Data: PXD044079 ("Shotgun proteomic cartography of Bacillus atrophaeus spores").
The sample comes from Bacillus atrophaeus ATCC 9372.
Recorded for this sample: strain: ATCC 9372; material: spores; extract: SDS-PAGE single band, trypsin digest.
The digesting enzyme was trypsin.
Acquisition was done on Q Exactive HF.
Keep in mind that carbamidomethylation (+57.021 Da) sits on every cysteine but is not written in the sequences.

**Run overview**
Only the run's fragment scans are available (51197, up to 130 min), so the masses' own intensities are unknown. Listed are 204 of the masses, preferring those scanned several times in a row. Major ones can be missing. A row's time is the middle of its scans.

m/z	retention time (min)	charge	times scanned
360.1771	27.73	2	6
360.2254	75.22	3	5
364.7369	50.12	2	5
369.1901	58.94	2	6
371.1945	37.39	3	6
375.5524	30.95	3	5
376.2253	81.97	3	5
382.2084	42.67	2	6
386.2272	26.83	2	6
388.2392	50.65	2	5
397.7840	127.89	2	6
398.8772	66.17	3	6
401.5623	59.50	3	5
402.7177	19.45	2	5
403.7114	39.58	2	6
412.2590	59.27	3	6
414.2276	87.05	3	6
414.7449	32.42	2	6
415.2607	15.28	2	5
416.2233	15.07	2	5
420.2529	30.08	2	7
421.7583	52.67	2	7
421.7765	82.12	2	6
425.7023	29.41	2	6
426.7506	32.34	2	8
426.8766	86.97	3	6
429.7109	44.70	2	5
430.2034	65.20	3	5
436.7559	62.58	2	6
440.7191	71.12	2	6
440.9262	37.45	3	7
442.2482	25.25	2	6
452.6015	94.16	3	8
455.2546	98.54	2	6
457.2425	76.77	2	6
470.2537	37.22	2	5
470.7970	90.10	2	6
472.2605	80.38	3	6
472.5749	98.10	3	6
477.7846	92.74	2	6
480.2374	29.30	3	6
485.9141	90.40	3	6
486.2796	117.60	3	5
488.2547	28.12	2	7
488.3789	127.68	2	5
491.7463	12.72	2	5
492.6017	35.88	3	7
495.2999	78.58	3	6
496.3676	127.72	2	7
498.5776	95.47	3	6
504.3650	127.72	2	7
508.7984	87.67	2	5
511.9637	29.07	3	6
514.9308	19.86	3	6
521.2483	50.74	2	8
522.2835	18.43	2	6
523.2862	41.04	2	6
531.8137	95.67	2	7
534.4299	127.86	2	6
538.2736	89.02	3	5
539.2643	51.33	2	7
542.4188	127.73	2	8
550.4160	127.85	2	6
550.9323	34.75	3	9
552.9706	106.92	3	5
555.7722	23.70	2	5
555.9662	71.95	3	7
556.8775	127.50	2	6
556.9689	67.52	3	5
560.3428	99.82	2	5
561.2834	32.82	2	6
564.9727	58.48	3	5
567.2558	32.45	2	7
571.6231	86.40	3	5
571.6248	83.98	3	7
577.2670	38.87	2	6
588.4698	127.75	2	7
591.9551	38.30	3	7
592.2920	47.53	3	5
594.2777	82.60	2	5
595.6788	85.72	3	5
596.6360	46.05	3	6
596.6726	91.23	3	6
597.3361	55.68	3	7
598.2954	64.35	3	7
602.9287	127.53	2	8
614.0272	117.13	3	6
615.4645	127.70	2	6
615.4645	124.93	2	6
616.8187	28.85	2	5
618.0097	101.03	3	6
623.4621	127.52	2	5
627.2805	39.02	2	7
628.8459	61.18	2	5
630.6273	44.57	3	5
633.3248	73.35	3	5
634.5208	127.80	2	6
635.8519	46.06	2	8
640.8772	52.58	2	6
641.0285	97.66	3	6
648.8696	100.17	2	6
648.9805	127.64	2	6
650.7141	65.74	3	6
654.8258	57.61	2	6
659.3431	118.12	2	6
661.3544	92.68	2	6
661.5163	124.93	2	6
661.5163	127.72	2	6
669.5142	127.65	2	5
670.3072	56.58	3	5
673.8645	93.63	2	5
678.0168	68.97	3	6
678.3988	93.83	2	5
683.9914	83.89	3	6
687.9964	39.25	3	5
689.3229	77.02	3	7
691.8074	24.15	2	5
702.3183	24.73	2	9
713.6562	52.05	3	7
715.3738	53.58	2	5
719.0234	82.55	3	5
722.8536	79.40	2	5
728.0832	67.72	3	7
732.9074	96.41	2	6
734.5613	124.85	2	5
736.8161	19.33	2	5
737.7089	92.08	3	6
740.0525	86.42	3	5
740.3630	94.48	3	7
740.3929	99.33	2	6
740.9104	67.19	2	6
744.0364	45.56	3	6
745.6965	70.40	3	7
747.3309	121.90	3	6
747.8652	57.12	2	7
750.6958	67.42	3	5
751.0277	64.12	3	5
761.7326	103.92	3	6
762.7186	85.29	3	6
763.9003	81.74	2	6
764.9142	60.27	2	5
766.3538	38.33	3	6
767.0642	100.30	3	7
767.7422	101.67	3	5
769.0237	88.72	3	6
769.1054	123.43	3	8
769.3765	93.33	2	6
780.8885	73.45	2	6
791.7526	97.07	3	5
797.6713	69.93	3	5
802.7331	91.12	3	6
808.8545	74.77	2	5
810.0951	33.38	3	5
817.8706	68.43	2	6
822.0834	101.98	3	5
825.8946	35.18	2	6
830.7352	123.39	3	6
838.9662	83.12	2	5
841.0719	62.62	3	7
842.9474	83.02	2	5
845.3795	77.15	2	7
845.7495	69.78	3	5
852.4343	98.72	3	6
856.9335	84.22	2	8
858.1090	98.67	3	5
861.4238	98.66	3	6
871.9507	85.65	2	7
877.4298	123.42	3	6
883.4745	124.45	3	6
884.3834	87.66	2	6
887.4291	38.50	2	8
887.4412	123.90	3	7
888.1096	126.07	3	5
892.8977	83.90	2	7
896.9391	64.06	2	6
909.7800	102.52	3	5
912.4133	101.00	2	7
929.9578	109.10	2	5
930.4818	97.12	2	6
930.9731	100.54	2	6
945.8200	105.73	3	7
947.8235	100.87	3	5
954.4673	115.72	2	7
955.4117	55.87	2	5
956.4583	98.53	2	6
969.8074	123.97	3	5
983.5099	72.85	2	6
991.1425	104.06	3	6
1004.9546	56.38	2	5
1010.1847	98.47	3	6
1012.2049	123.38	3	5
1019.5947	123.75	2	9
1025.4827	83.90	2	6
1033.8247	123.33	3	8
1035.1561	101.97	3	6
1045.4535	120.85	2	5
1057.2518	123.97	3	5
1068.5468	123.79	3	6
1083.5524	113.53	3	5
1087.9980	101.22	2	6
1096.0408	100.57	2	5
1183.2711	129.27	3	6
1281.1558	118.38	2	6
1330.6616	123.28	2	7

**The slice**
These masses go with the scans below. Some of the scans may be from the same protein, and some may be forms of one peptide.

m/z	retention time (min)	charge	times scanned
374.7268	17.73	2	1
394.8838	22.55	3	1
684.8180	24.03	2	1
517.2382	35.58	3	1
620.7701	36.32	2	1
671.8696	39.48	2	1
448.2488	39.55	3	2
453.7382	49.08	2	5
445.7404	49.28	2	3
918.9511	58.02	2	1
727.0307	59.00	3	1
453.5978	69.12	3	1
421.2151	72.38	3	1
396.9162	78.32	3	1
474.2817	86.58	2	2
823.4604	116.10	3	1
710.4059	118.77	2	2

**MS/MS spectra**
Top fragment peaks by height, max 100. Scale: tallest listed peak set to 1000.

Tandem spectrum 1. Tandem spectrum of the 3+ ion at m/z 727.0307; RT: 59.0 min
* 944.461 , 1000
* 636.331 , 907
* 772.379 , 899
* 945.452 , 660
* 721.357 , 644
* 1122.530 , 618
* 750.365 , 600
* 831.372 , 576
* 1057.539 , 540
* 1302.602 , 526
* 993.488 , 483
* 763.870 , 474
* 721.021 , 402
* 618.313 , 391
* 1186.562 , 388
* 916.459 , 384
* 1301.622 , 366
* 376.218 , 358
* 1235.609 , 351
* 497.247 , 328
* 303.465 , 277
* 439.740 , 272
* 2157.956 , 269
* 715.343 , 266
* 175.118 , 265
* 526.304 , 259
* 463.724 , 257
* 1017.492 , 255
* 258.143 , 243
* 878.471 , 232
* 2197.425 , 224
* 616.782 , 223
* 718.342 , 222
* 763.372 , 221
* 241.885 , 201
First choice: WREGAGSSLLEDKNPYTQK
Conf.: 90%
From: Aldehyde dehydrogenase (BATR1942_01265, A0ABM5LTM7)
Explained peaks:
944.461  b9
636.331  y5
772.379  b14^2+
721.357  precursor-17^3+
1122.530  y9
750.365  y6
831.372  b8
1057.539  b10
993.488  y8
763.870  b14-17^2+
721.021  precursor-18^3+
618.313  y10^2+
1186.562  b11
916.459  a9
1301.622  b12
376.218  y3
1235.609  y10
497.247  y8^2+
439.740  y7^2+
463.724  b9-18^2+
258.143  y2-17
878.471  y7
763.372  b14-18^2+

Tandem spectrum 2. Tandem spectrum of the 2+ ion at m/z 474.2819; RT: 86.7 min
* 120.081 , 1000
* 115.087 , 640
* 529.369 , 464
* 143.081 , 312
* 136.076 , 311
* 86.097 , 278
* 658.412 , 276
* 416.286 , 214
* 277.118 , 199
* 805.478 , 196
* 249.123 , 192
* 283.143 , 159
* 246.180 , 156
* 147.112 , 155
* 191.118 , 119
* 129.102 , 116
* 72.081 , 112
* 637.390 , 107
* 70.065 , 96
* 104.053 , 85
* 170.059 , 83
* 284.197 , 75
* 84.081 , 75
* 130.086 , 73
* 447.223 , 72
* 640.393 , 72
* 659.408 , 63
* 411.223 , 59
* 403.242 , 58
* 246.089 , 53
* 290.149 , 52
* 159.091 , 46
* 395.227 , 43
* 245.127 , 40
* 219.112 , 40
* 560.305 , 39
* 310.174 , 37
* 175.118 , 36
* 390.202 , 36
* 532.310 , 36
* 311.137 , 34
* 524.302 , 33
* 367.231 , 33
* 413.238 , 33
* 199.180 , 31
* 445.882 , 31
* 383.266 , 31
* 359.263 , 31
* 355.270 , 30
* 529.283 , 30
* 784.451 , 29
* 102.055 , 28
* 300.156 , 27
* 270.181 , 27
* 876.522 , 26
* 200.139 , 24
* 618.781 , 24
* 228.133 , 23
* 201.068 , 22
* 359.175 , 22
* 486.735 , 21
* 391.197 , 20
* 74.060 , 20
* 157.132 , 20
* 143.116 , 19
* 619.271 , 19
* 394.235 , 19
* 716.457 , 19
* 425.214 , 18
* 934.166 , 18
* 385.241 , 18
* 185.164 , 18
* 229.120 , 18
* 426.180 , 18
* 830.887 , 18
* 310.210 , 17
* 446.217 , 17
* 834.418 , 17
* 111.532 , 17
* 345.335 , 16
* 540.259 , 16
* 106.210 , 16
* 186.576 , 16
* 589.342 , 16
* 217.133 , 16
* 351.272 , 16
First choice: AAFEIGLVK
Conf.: 99%
From: Aldehyde dehydrogenase (BATR1942_01265, A0ABM5LTM7)
Explained peaks:
120.081  imm. F
115.087  a2
529.369  y5
143.081  b2
86.097  imm. L/I
658.412  y6
416.286  y4
277.118  int(FE)
805.478  y7
249.123  int(FE-28)
246.180  y2
147.112  y1
191.118  int(AF-28)
129.102  y1-18
72.081  imm. V
284.197  int(IGL)
84.081  imm. K-17
130.086  y1-17
447.223  int(FEIG)
640.393  y6-18
403.242  y7^2+
290.149  b3
219.112  int(AF)
390.202  int(FEI)
413.238  int(EIGL)
383.266  int(IGLV)
359.263  y3
102.055  imm. E
300.156  int(EIG)
270.181  int(GLV)
876.522  y8
394.235  y7-18^2+

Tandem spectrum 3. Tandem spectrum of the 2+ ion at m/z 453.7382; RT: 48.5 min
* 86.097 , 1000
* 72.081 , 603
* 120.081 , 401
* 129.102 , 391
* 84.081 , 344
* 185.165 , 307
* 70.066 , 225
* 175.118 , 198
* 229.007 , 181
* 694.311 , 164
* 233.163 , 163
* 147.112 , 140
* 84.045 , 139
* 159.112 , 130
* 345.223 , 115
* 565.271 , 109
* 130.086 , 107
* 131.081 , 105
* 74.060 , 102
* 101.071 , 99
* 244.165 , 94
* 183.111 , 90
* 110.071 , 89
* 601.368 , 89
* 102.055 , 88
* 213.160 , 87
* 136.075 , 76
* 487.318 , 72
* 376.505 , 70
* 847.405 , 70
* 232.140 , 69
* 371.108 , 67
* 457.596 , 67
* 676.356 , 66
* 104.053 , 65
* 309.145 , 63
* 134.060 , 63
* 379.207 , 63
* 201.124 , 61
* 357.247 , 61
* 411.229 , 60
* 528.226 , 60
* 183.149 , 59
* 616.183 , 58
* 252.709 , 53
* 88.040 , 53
First choice: VLEGEGFR
Conf.: 95%
From: Polyketide synthase (BATR1942_06415, A0ABN3ZCK5)
Explained peaks:
86.097  imm. L/I
72.081  imm. V
120.081  imm. F
185.165  a2
175.118  y1
694.311  y6
84.045  imm. E-18
565.271  y5
102.055  imm. E
213.160  b2
379.207  y3

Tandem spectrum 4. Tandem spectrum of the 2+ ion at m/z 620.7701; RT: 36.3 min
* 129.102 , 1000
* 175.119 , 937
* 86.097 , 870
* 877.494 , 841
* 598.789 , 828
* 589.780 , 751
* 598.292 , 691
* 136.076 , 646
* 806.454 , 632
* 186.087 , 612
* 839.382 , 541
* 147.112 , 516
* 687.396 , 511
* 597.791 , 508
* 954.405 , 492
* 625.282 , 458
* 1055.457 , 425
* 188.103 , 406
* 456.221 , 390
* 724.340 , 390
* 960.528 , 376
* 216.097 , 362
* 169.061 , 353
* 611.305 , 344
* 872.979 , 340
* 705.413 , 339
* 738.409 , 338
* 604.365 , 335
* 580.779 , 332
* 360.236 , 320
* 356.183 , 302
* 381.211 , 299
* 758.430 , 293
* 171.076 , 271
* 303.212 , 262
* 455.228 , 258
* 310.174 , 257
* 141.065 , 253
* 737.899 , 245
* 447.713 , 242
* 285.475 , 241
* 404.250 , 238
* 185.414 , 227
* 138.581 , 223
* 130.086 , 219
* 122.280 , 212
First choice: ANTDDVDEAYK
Conf.: 99%
From: Aldehyde dehydrogenase (BATR1942_01265, A0ABM5LTM7)
Explained peaks:
129.102  y1-18
136.076  imm. Y
186.087  b2
839.382  y7
147.112  y1
954.405  y8
625.282  y5
1055.457  y9
724.340  y6
169.061  b2-17
381.211  y3
310.174  y2
130.086  y1-17
Likely co-fragmented peptide: NTM[+15.9949]ATTLSGTVK (2+, m/z 620.32): b2 216.097, y4 404.250, y6 604.365, y7 705.413, y9 877.494

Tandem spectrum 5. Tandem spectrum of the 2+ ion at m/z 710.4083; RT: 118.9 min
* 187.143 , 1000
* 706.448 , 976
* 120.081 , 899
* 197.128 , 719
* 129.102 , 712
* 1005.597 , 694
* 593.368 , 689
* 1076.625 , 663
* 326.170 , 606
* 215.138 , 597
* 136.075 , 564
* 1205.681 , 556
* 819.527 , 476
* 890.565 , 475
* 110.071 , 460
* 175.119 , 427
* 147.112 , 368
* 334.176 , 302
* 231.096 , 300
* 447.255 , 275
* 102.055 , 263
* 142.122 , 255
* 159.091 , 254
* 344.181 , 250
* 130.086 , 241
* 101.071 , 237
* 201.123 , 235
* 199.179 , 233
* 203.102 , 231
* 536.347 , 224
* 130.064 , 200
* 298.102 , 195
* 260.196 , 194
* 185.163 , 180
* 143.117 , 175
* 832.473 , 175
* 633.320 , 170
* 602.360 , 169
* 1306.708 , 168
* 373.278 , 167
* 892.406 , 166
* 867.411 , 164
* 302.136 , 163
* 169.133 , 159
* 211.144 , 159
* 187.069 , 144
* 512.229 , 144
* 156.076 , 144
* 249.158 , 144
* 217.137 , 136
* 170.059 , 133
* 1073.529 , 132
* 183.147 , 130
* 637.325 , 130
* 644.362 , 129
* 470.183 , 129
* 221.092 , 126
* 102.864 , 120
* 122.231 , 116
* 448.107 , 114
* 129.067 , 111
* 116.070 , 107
First choice: LTEADAIIGYLLK
Conf.: 99%
From: 2-dehydropantoate 2-reductase (BATR1942_05345, A0ABN3Z8A4)
Explained peaks:
187.143  a2
706.448  y6
197.128  b2-18
129.102  y1-18
1005.597  y9
593.368  y5
1076.625  y10
326.170  b3-18
215.138  b2
136.075  imm. Y
1205.681  y11
819.527  y7
890.565  y8
147.112  y1
334.176  int(IGY)
231.096  int(TE)
447.255  int(IIGY)
102.055  imm. E
344.181  b3
130.086  y1-17
203.102  int(TE-28)
536.347  y4
260.196  y2
1306.708  y12
373.278  y3
302.136  int(TEA)
187.069  int(AD)
512.229  b5-18
221.092  int(GY)

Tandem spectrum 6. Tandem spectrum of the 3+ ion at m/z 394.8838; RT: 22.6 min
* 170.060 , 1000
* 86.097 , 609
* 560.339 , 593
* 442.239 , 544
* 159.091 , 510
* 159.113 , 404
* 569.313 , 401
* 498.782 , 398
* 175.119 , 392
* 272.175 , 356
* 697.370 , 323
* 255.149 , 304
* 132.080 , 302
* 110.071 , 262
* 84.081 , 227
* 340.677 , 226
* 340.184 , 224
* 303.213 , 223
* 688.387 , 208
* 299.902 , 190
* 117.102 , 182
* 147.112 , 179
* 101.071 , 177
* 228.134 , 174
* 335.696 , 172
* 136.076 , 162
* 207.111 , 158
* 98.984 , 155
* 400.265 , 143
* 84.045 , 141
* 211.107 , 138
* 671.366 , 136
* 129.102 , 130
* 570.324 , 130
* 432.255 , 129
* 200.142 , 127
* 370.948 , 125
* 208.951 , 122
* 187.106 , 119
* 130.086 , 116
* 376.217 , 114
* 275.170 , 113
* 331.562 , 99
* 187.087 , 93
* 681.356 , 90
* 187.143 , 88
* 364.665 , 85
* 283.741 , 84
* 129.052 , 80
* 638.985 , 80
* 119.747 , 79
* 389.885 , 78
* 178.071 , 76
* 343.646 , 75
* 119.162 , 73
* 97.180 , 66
First choice: WISVQHEKR
Conf.: 99%
From: Aldehyde dehydrogenase (BATR1942_01265, A0ABM5LTM7)
Explained peaks:
86.097  imm. L/I
442.239  y7^2+
159.091  imm. W
569.313  y4
498.782  y8^2+
175.119  y1
272.175  a2
697.370  y5
110.071  imm. H
84.081  imm. K-17
340.677  y5-17^2+
340.184  y5-18^2+
303.213  y2
101.071  imm. Q
84.045  imm. E-18
432.255  y3

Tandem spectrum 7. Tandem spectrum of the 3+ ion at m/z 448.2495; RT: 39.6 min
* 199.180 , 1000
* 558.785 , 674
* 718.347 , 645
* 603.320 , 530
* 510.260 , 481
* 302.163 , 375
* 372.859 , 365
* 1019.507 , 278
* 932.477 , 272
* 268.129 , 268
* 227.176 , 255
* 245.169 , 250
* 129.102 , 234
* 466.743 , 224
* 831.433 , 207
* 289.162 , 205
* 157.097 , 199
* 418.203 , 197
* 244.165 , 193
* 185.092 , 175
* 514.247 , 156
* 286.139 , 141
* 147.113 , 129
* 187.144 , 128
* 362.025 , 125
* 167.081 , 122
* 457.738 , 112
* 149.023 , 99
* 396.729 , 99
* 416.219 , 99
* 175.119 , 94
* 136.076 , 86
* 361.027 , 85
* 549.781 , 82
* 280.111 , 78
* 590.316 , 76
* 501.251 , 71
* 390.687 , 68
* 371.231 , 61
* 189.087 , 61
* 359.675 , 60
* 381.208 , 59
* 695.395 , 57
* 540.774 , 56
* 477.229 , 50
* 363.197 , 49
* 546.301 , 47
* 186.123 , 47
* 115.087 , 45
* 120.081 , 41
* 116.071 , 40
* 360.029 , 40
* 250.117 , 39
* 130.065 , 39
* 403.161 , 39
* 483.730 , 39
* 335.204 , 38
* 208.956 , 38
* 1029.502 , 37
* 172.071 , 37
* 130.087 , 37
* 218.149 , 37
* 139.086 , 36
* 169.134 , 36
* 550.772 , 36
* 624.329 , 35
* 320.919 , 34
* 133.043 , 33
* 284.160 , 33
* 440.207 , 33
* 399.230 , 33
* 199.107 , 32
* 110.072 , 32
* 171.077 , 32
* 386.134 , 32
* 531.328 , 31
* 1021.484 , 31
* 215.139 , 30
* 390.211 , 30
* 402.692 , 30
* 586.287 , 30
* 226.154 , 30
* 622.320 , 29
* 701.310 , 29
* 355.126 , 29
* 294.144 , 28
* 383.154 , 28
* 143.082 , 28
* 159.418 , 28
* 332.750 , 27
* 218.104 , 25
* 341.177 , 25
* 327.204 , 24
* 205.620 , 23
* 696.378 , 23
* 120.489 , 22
First choice: ILPSTIDGKENR
Conf.: 99%
From: Aldehyde dehydrogenase (BATR1942_01265, A0ABM5LTM7)
Explained peaks:
199.180  a2
558.785  y10^2+
718.347  y6
603.320  y5
510.260  y9^2+
302.163  y5^2+
372.859  y10^3+
1019.507  y9
932.477  y8
268.129  int(PST-18)
227.176  b2
466.743  y8^2+
831.433  y7
289.162  y2
157.097  int(PS-28)
418.203  y3
185.092  int(PS)
514.247  int(PSTID)
286.139  int(PST)
187.144  int(TI-28)
167.081  int(PS-18)
457.738  y8-18^2+
416.219  y7^2+
175.119  y1
549.781  y10-18^2+
501.251  y9-18^2+
189.087  int(ST)
359.675  y6^2+
546.301  y4
186.123  int(GK)
171.077  int(ST-18)
215.139  int(TI)
586.287  y5-17

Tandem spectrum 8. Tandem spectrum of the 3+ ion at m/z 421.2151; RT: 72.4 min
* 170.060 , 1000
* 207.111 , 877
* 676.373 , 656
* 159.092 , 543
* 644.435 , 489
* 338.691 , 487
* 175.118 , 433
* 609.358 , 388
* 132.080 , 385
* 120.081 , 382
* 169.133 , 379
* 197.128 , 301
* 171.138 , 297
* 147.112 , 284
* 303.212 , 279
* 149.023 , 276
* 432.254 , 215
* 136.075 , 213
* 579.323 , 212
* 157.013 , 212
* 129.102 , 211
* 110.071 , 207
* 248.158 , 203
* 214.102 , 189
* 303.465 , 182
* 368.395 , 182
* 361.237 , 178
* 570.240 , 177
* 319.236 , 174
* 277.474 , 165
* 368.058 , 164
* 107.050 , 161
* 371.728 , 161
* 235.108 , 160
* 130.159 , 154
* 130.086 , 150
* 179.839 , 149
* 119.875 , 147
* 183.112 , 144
First choice: WDAVNPFEKR
Conf.: 99%
From: Aldehyde dehydrogenase (BATR1942_01265, A0ABM5LTM7)
Explained peaks:
676.373  y5
159.092  imm. W
338.691  y5^2+
175.118  y1
120.081  imm. F
303.212  y2
432.254  y3
579.323  y4

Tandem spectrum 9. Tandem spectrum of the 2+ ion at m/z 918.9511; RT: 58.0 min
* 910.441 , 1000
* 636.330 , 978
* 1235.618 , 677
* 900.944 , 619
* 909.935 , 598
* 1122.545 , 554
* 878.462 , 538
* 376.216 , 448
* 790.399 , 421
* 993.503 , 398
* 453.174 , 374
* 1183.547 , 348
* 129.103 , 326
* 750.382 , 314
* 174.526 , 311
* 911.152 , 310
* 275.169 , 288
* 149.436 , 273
Against scan 1, this peptide measures about 342.18 Da lighter. Recurring here: scan 1's y3, y5, y6, y7, y8, y9 and y10.
First choice: EGAGSSLLEDKNPYTQK
Conf.: 99%
From: Aldehyde dehydrogenase (BATR1942_01265, A0ABM5LTM7)
Explained peaks:
910.441  precursor-17^2+
636.330  y5
1235.618  y10
909.935  precursor-18^2+
1122.545  y9
878.462  y7
376.216  y3
790.399  y14^2+
993.503  y8
1183.547  b12-18
129.103  y1-18
750.382  y6
275.169  y2

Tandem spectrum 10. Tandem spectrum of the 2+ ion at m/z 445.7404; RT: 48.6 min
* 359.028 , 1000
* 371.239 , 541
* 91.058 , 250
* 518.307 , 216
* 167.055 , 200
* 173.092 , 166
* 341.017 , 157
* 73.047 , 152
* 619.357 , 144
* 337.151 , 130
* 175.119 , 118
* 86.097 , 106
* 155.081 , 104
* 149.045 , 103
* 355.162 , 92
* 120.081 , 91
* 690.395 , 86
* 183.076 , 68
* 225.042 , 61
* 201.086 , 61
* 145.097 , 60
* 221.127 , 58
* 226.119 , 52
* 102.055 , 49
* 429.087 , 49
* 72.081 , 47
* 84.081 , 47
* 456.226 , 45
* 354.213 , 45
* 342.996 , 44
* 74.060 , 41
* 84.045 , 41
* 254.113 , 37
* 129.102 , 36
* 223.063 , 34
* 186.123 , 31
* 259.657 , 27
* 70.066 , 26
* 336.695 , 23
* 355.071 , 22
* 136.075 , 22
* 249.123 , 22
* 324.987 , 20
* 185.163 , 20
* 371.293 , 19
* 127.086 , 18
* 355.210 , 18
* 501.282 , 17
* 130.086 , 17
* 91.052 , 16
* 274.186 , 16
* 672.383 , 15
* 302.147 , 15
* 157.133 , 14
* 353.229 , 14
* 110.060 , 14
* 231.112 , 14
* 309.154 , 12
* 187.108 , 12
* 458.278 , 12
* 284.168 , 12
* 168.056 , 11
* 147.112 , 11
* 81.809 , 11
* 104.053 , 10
First choice: EAATFPVR
Conf.: 99%
From: Aldehyde dehydrogenase (BATR1942_01265, A0ABM5LTM7)
Explained peaks:
371.239  y3
518.307  y4
173.092  a2
619.357  y5
175.119  y1
355.162  b4-18
120.081  imm. F
690.395  y6
183.076  b2-18
201.086  b2
102.055  a1
72.081  imm. V
354.213  y3-17
74.060  imm. T
84.045  imm. E-18
254.113  b3-18
259.657  y4^2+
70.066  imm. P
336.695  y6-18^2+
501.282  y4-17
274.186  y2
672.383  y6-18
353.229  y3-18

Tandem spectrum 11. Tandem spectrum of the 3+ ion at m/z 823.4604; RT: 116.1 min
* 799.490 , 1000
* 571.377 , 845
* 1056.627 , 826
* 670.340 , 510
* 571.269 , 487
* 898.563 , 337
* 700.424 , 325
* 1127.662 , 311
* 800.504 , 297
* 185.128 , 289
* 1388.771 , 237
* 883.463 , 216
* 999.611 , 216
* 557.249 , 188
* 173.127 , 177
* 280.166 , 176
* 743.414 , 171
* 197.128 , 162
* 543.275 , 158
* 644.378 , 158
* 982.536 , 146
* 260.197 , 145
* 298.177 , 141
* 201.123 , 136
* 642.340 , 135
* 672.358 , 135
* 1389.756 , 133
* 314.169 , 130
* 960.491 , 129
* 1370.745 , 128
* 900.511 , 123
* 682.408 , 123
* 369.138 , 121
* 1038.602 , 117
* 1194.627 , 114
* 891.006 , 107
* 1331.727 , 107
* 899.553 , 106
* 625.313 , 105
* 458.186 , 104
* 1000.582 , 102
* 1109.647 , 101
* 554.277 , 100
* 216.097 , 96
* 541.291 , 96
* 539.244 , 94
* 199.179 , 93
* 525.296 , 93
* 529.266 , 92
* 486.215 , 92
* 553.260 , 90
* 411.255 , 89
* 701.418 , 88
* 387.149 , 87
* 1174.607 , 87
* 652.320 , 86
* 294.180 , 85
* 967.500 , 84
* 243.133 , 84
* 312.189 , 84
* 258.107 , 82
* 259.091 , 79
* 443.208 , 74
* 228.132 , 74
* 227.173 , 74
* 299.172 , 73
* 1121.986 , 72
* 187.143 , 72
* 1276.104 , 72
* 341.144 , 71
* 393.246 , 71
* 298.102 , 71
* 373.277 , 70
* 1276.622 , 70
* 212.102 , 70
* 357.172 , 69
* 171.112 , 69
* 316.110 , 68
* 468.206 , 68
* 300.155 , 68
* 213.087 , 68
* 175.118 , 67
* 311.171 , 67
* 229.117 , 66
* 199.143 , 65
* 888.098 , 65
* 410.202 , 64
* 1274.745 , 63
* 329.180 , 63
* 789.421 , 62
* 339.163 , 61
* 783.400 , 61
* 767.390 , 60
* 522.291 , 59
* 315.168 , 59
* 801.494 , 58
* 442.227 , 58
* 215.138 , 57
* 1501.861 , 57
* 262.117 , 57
First choice: AIEEGAVPVTLGGFAGTVVEPTILK
Conf.: 99%
From: Aldehyde dehydrogenase (BATR1942_01265, A0ABM5LTM7)
Explained peaks:
799.490  y7
571.377  y5
1056.627  y10
670.340  b7
571.269  b6
898.563  y8
700.424  y6
1127.662  y11
185.128  b2
1388.771  y14
999.611  y9
173.127  int(VT-28)
280.166  int(PVT-18)
197.128  int(VP)
543.275  a6
260.197  y2
298.177  int(PVT)
201.123  int(VT)
642.340  a7
314.169  b3
1370.745  y14-18
682.408  y6-18
1038.602  y10-18
1194.627  b13
891.006  y18-18^2+
1109.647  y11-18
199.179  int(IL-28)
553.260  b6-18
387.149  int(EEGA)
652.320  b7-18
294.180  int(PTI-18)
967.500  b10
243.133  int(IE)
312.189  int(PTI)
258.107  int(EGA)
259.091  int(EE)
443.208  b4
228.132  int(GAV)
227.173  int(IL)
187.143  y3^2+
298.102  int(EEG-18)
373.277  y3
357.172  int(EGAV)
171.112  int(AV)
316.110  int(EEG)
229.117  int(VE)
199.143  int(VV)
1274.745  y12
329.180  int(TLGG)
767.390  b8
215.138  int(TL)
1501.861  y15
262.117  int(GGF)

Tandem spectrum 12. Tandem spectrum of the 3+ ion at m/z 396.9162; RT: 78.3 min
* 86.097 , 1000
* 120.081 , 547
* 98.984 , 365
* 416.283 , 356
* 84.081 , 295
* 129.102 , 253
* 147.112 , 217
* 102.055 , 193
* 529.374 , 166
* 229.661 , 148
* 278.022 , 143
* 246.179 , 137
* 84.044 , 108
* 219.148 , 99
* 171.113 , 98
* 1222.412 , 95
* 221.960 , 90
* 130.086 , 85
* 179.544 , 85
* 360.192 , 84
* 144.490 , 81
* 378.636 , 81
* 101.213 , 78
Relative to scan 2, this peptide measures about 241.18 Da heavier. Recurring here: that scan's y1, y2, y4 and y5.
First choice: LKAAFEIGLVK
Conf.: 90%
From: Aldehyde dehydrogenase (BATR1942_01265, A0ABM5LTM7)
Explained peaks:
86.097  imm. L/I
120.081  imm. F
416.283  y4
84.081  imm. K-17
129.102  y1-18
147.112  y1
102.055  imm. E
529.374  y5
246.179  y2
84.044  imm. E-18
171.113  int(IG)
130.086  y1-17

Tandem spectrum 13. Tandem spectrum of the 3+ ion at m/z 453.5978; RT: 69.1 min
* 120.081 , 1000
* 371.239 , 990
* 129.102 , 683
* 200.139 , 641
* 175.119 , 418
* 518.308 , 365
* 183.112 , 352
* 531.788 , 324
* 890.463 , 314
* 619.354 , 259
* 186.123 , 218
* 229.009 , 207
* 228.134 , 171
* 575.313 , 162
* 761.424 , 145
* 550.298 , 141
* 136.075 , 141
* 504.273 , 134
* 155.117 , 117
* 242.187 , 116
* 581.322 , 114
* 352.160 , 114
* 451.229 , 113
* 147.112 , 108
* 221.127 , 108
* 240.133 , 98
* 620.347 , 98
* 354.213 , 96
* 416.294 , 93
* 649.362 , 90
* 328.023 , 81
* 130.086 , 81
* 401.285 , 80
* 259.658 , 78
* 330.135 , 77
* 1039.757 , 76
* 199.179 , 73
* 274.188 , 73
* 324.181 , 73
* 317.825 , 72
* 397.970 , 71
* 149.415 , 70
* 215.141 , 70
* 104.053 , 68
Compared with scan 10, this peptide measures about 468.31 Da heavier. Recurring here: scan 10's y1, y2, y3, y4, y4^2+ and y5.
First choice: NIIKEAATFPVR
Conf.: 99%
From: Aldehyde dehydrogenase (BATR1942_01265, A0ABM5LTM7)
Explained peaks:
120.081  imm. F
371.239  y3
200.139  a2
175.119  y1
518.308  y4
890.463  y8
619.354  y5
186.123  y3^2+
228.134  b2
761.424  y7
242.187  int(IK)
581.322  b5-17
354.213  y3-17
259.658  y4^2+
274.188  y2

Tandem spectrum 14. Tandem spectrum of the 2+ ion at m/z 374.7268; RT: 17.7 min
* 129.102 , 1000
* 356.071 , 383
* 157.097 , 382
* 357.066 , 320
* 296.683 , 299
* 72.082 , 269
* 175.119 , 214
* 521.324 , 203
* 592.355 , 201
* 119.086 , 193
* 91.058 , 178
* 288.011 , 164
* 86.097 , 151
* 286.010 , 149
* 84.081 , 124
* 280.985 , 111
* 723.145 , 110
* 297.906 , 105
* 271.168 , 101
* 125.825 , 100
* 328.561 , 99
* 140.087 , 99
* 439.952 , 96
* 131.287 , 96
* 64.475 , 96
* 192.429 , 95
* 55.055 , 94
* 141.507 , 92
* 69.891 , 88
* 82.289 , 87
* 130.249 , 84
First choice: GVAFAKR
Conf.: 30%
From: Aldehyde dehydrogenase (BATR1942_01265, A0ABM5LTM7), if the peptide is right
Explained peaks:
129.102  a2
157.097  b2
296.683  y5^2+
72.082  imm. V
175.119  y1
521.324  y4
592.355  y5
84.081  imm. K-17

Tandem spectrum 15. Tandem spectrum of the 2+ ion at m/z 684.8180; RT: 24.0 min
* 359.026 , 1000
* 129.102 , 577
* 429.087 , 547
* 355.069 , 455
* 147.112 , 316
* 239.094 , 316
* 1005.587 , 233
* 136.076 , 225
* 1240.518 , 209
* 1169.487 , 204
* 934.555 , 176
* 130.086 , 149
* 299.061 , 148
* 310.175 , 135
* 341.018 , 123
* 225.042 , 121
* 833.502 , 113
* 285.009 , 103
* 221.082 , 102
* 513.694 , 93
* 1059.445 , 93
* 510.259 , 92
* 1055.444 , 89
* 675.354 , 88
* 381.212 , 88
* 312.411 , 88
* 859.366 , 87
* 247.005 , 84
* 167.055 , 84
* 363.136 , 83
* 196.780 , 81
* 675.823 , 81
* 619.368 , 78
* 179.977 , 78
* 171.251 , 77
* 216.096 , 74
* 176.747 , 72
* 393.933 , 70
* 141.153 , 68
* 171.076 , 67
Compared with scan 4, the neutral mass is about 128.10 Da heavier. The peaks in common include that scan's y1, y2, y3 and y9.
First choice: KANTDDVDEAYK
Conf.: 99%
From: Aldehyde dehydrogenase (BATR1942_01265, A0ABM5LTM7)
Explained peaks:
129.102  y1-18
147.112  y1
136.076  imm. Y
1240.518  y11
1169.487  y10
130.086  y1-17
310.175  y2
1059.445  b10
510.259  y4
1055.444  y9
381.212  y3
859.366  b8
675.823  precursor-18^2+
Likely co-fragmented peptide: NTM[+15.9949]ATTLSGTVKK (2+, m/z 684.36): b2 216.096, y6 619.368, y8 833.502, y9 934.555, y10 1005.587

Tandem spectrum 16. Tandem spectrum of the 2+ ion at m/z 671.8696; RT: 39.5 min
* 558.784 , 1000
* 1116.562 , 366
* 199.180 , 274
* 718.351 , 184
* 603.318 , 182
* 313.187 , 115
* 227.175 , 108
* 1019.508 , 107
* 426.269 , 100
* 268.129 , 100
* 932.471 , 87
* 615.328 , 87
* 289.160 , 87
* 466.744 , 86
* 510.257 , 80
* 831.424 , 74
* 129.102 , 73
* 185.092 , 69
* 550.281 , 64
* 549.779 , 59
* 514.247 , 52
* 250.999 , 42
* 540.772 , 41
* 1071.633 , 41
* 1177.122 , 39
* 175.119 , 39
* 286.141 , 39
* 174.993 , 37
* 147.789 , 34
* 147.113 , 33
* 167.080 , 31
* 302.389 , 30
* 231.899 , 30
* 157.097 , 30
The same neutral mass as scan 7, in a different charge state and at about the same time. Recurring here: that scan's y5, y6, y7, y8, y8^2+, y9, y9^2+ and y10^2+.
First choice: ILPSTIDGKENR
Conf.: 99%
From: Aldehyde dehydrogenase (BATR1942_01265, A0ABM5LTM7)
Explained peaks:
558.784  y10^2+
1116.562  y10
199.180  a2
718.351  y6
603.318  y5
227.175  b2
1019.508  y9
268.129  int(PST-18)
932.471  y8
615.328  y11^2+
289.160  y2
466.744  y8^2+
510.257  y9^2+
831.424  y7
185.092  int(PS)
550.281  y10-18^2+ isotope
549.779  y10-18^2+
514.247  int(PSTID)
175.119  y1
286.141  int(PST)
167.080  int(PS-18)
157.097  int(PS-28)

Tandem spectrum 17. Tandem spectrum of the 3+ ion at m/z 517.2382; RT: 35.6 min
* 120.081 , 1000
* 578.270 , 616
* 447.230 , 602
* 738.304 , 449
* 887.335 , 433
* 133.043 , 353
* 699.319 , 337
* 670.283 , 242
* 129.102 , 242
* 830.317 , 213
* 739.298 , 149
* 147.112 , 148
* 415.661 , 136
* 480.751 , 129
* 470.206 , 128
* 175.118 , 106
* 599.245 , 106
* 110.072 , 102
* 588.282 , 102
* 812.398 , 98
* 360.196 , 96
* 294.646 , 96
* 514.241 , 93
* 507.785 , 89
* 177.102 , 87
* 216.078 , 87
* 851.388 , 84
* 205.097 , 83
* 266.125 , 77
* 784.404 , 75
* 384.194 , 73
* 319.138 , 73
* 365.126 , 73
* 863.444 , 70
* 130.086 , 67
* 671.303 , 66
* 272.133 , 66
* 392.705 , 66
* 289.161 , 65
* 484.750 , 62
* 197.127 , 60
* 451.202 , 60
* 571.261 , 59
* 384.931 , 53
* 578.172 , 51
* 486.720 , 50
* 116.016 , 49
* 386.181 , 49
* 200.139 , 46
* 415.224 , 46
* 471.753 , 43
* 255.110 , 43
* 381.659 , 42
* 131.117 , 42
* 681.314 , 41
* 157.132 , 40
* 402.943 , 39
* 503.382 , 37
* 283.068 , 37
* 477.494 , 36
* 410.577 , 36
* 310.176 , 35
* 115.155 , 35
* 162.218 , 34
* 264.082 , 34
First choice: FTHQGQICMSANR
Conf.: 99%
From: Aldehyde dehydrogenase (BATR1942_01265, A0ABM5LTM7)
Explained peaks:
120.081  imm. F
578.270  y5
447.230  y4
738.304  y6
133.043  imm. C(cam)
699.319  b6
175.118  y1
110.072  imm. H
812.398  b7
360.196  y3
514.241  b4
851.388  y7
266.125  int(HQ)
784.404  a7
272.133  y2-17
289.161  y2
451.202  int(HQGQ)
571.261  b5
486.720  b8^2+
386.181  b3
681.314  b6-18

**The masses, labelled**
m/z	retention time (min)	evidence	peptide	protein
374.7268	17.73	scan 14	GVAFAKR (only a guess)	Aldehyde dehydrogenase (A0ABM5LTM7), if the peptide is right
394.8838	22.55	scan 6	WISVQHEKR	Aldehyde dehydrogenase (A0ABM5LTM7)
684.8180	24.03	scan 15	KANTDDVDEAYK	Aldehyde dehydrogenase (A0ABM5LTM7)
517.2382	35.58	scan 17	FTHQGQICMSANR	Aldehyde dehydrogenase (A0ABM5LTM7)
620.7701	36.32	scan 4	ANTDDVDEAYK	Aldehyde dehydrogenase (A0ABM5LTM7)
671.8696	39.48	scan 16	ILPSTIDGKENR	Aldehyde dehydrogenase (A0ABM5LTM7)
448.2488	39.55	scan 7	ILPSTIDGKENR	Aldehyde dehydrogenase (A0ABM5LTM7)
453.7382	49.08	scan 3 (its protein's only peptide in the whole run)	VLEGEGFR	Polyketide synthase (A0ABN3ZCK5) (rests on one peptide)
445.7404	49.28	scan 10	EAATFPVR	Aldehyde dehydrogenase (A0ABM5LTM7)
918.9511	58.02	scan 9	EGAGSSLLEDKNPYTQK	Aldehyde dehydrogenase (A0ABM5LTM7)
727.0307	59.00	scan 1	WREGAGSSLLEDKNPYTQK	Aldehyde dehydrogenase (A0ABM5LTM7)
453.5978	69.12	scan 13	NIIKEAATFPVR	Aldehyde dehydrogenase (A0ABM5LTM7)
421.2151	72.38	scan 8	WDAVNPFEKR	Aldehyde dehydrogenase (A0ABM5LTM7)
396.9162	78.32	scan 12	LKAAFEIGLVK	Aldehyde dehydrogenase (A0ABM5LTM7)
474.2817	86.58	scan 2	AAFEIGLVK	Aldehyde dehydrogenase (A0ABM5LTM7)
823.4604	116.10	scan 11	AIEEGAVPVTLGGFAGTVVEPTILK	Aldehyde dehydrogenase (A0ABM5LTM7)
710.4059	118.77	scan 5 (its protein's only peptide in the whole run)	LTEADAIIGYLLK	2-dehydropantoate 2-reductase (A0ABN3Z8A4) (rests on one peptide)

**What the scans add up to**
- Scans 1, 2, 4, 6, 7, 8, 9, 10, 11, 12, 13, 15, 16 and 17: 13 peptides of Aldehyde dehydrogenase (BATR1942_01265, A0ABM5LTM7). These scans cover residues 16-34, 41-52, 61-70, 100-122, 127-138, 280-292, 345-369 and 473-481 of its 485 residues. Scan 14 may belong here too.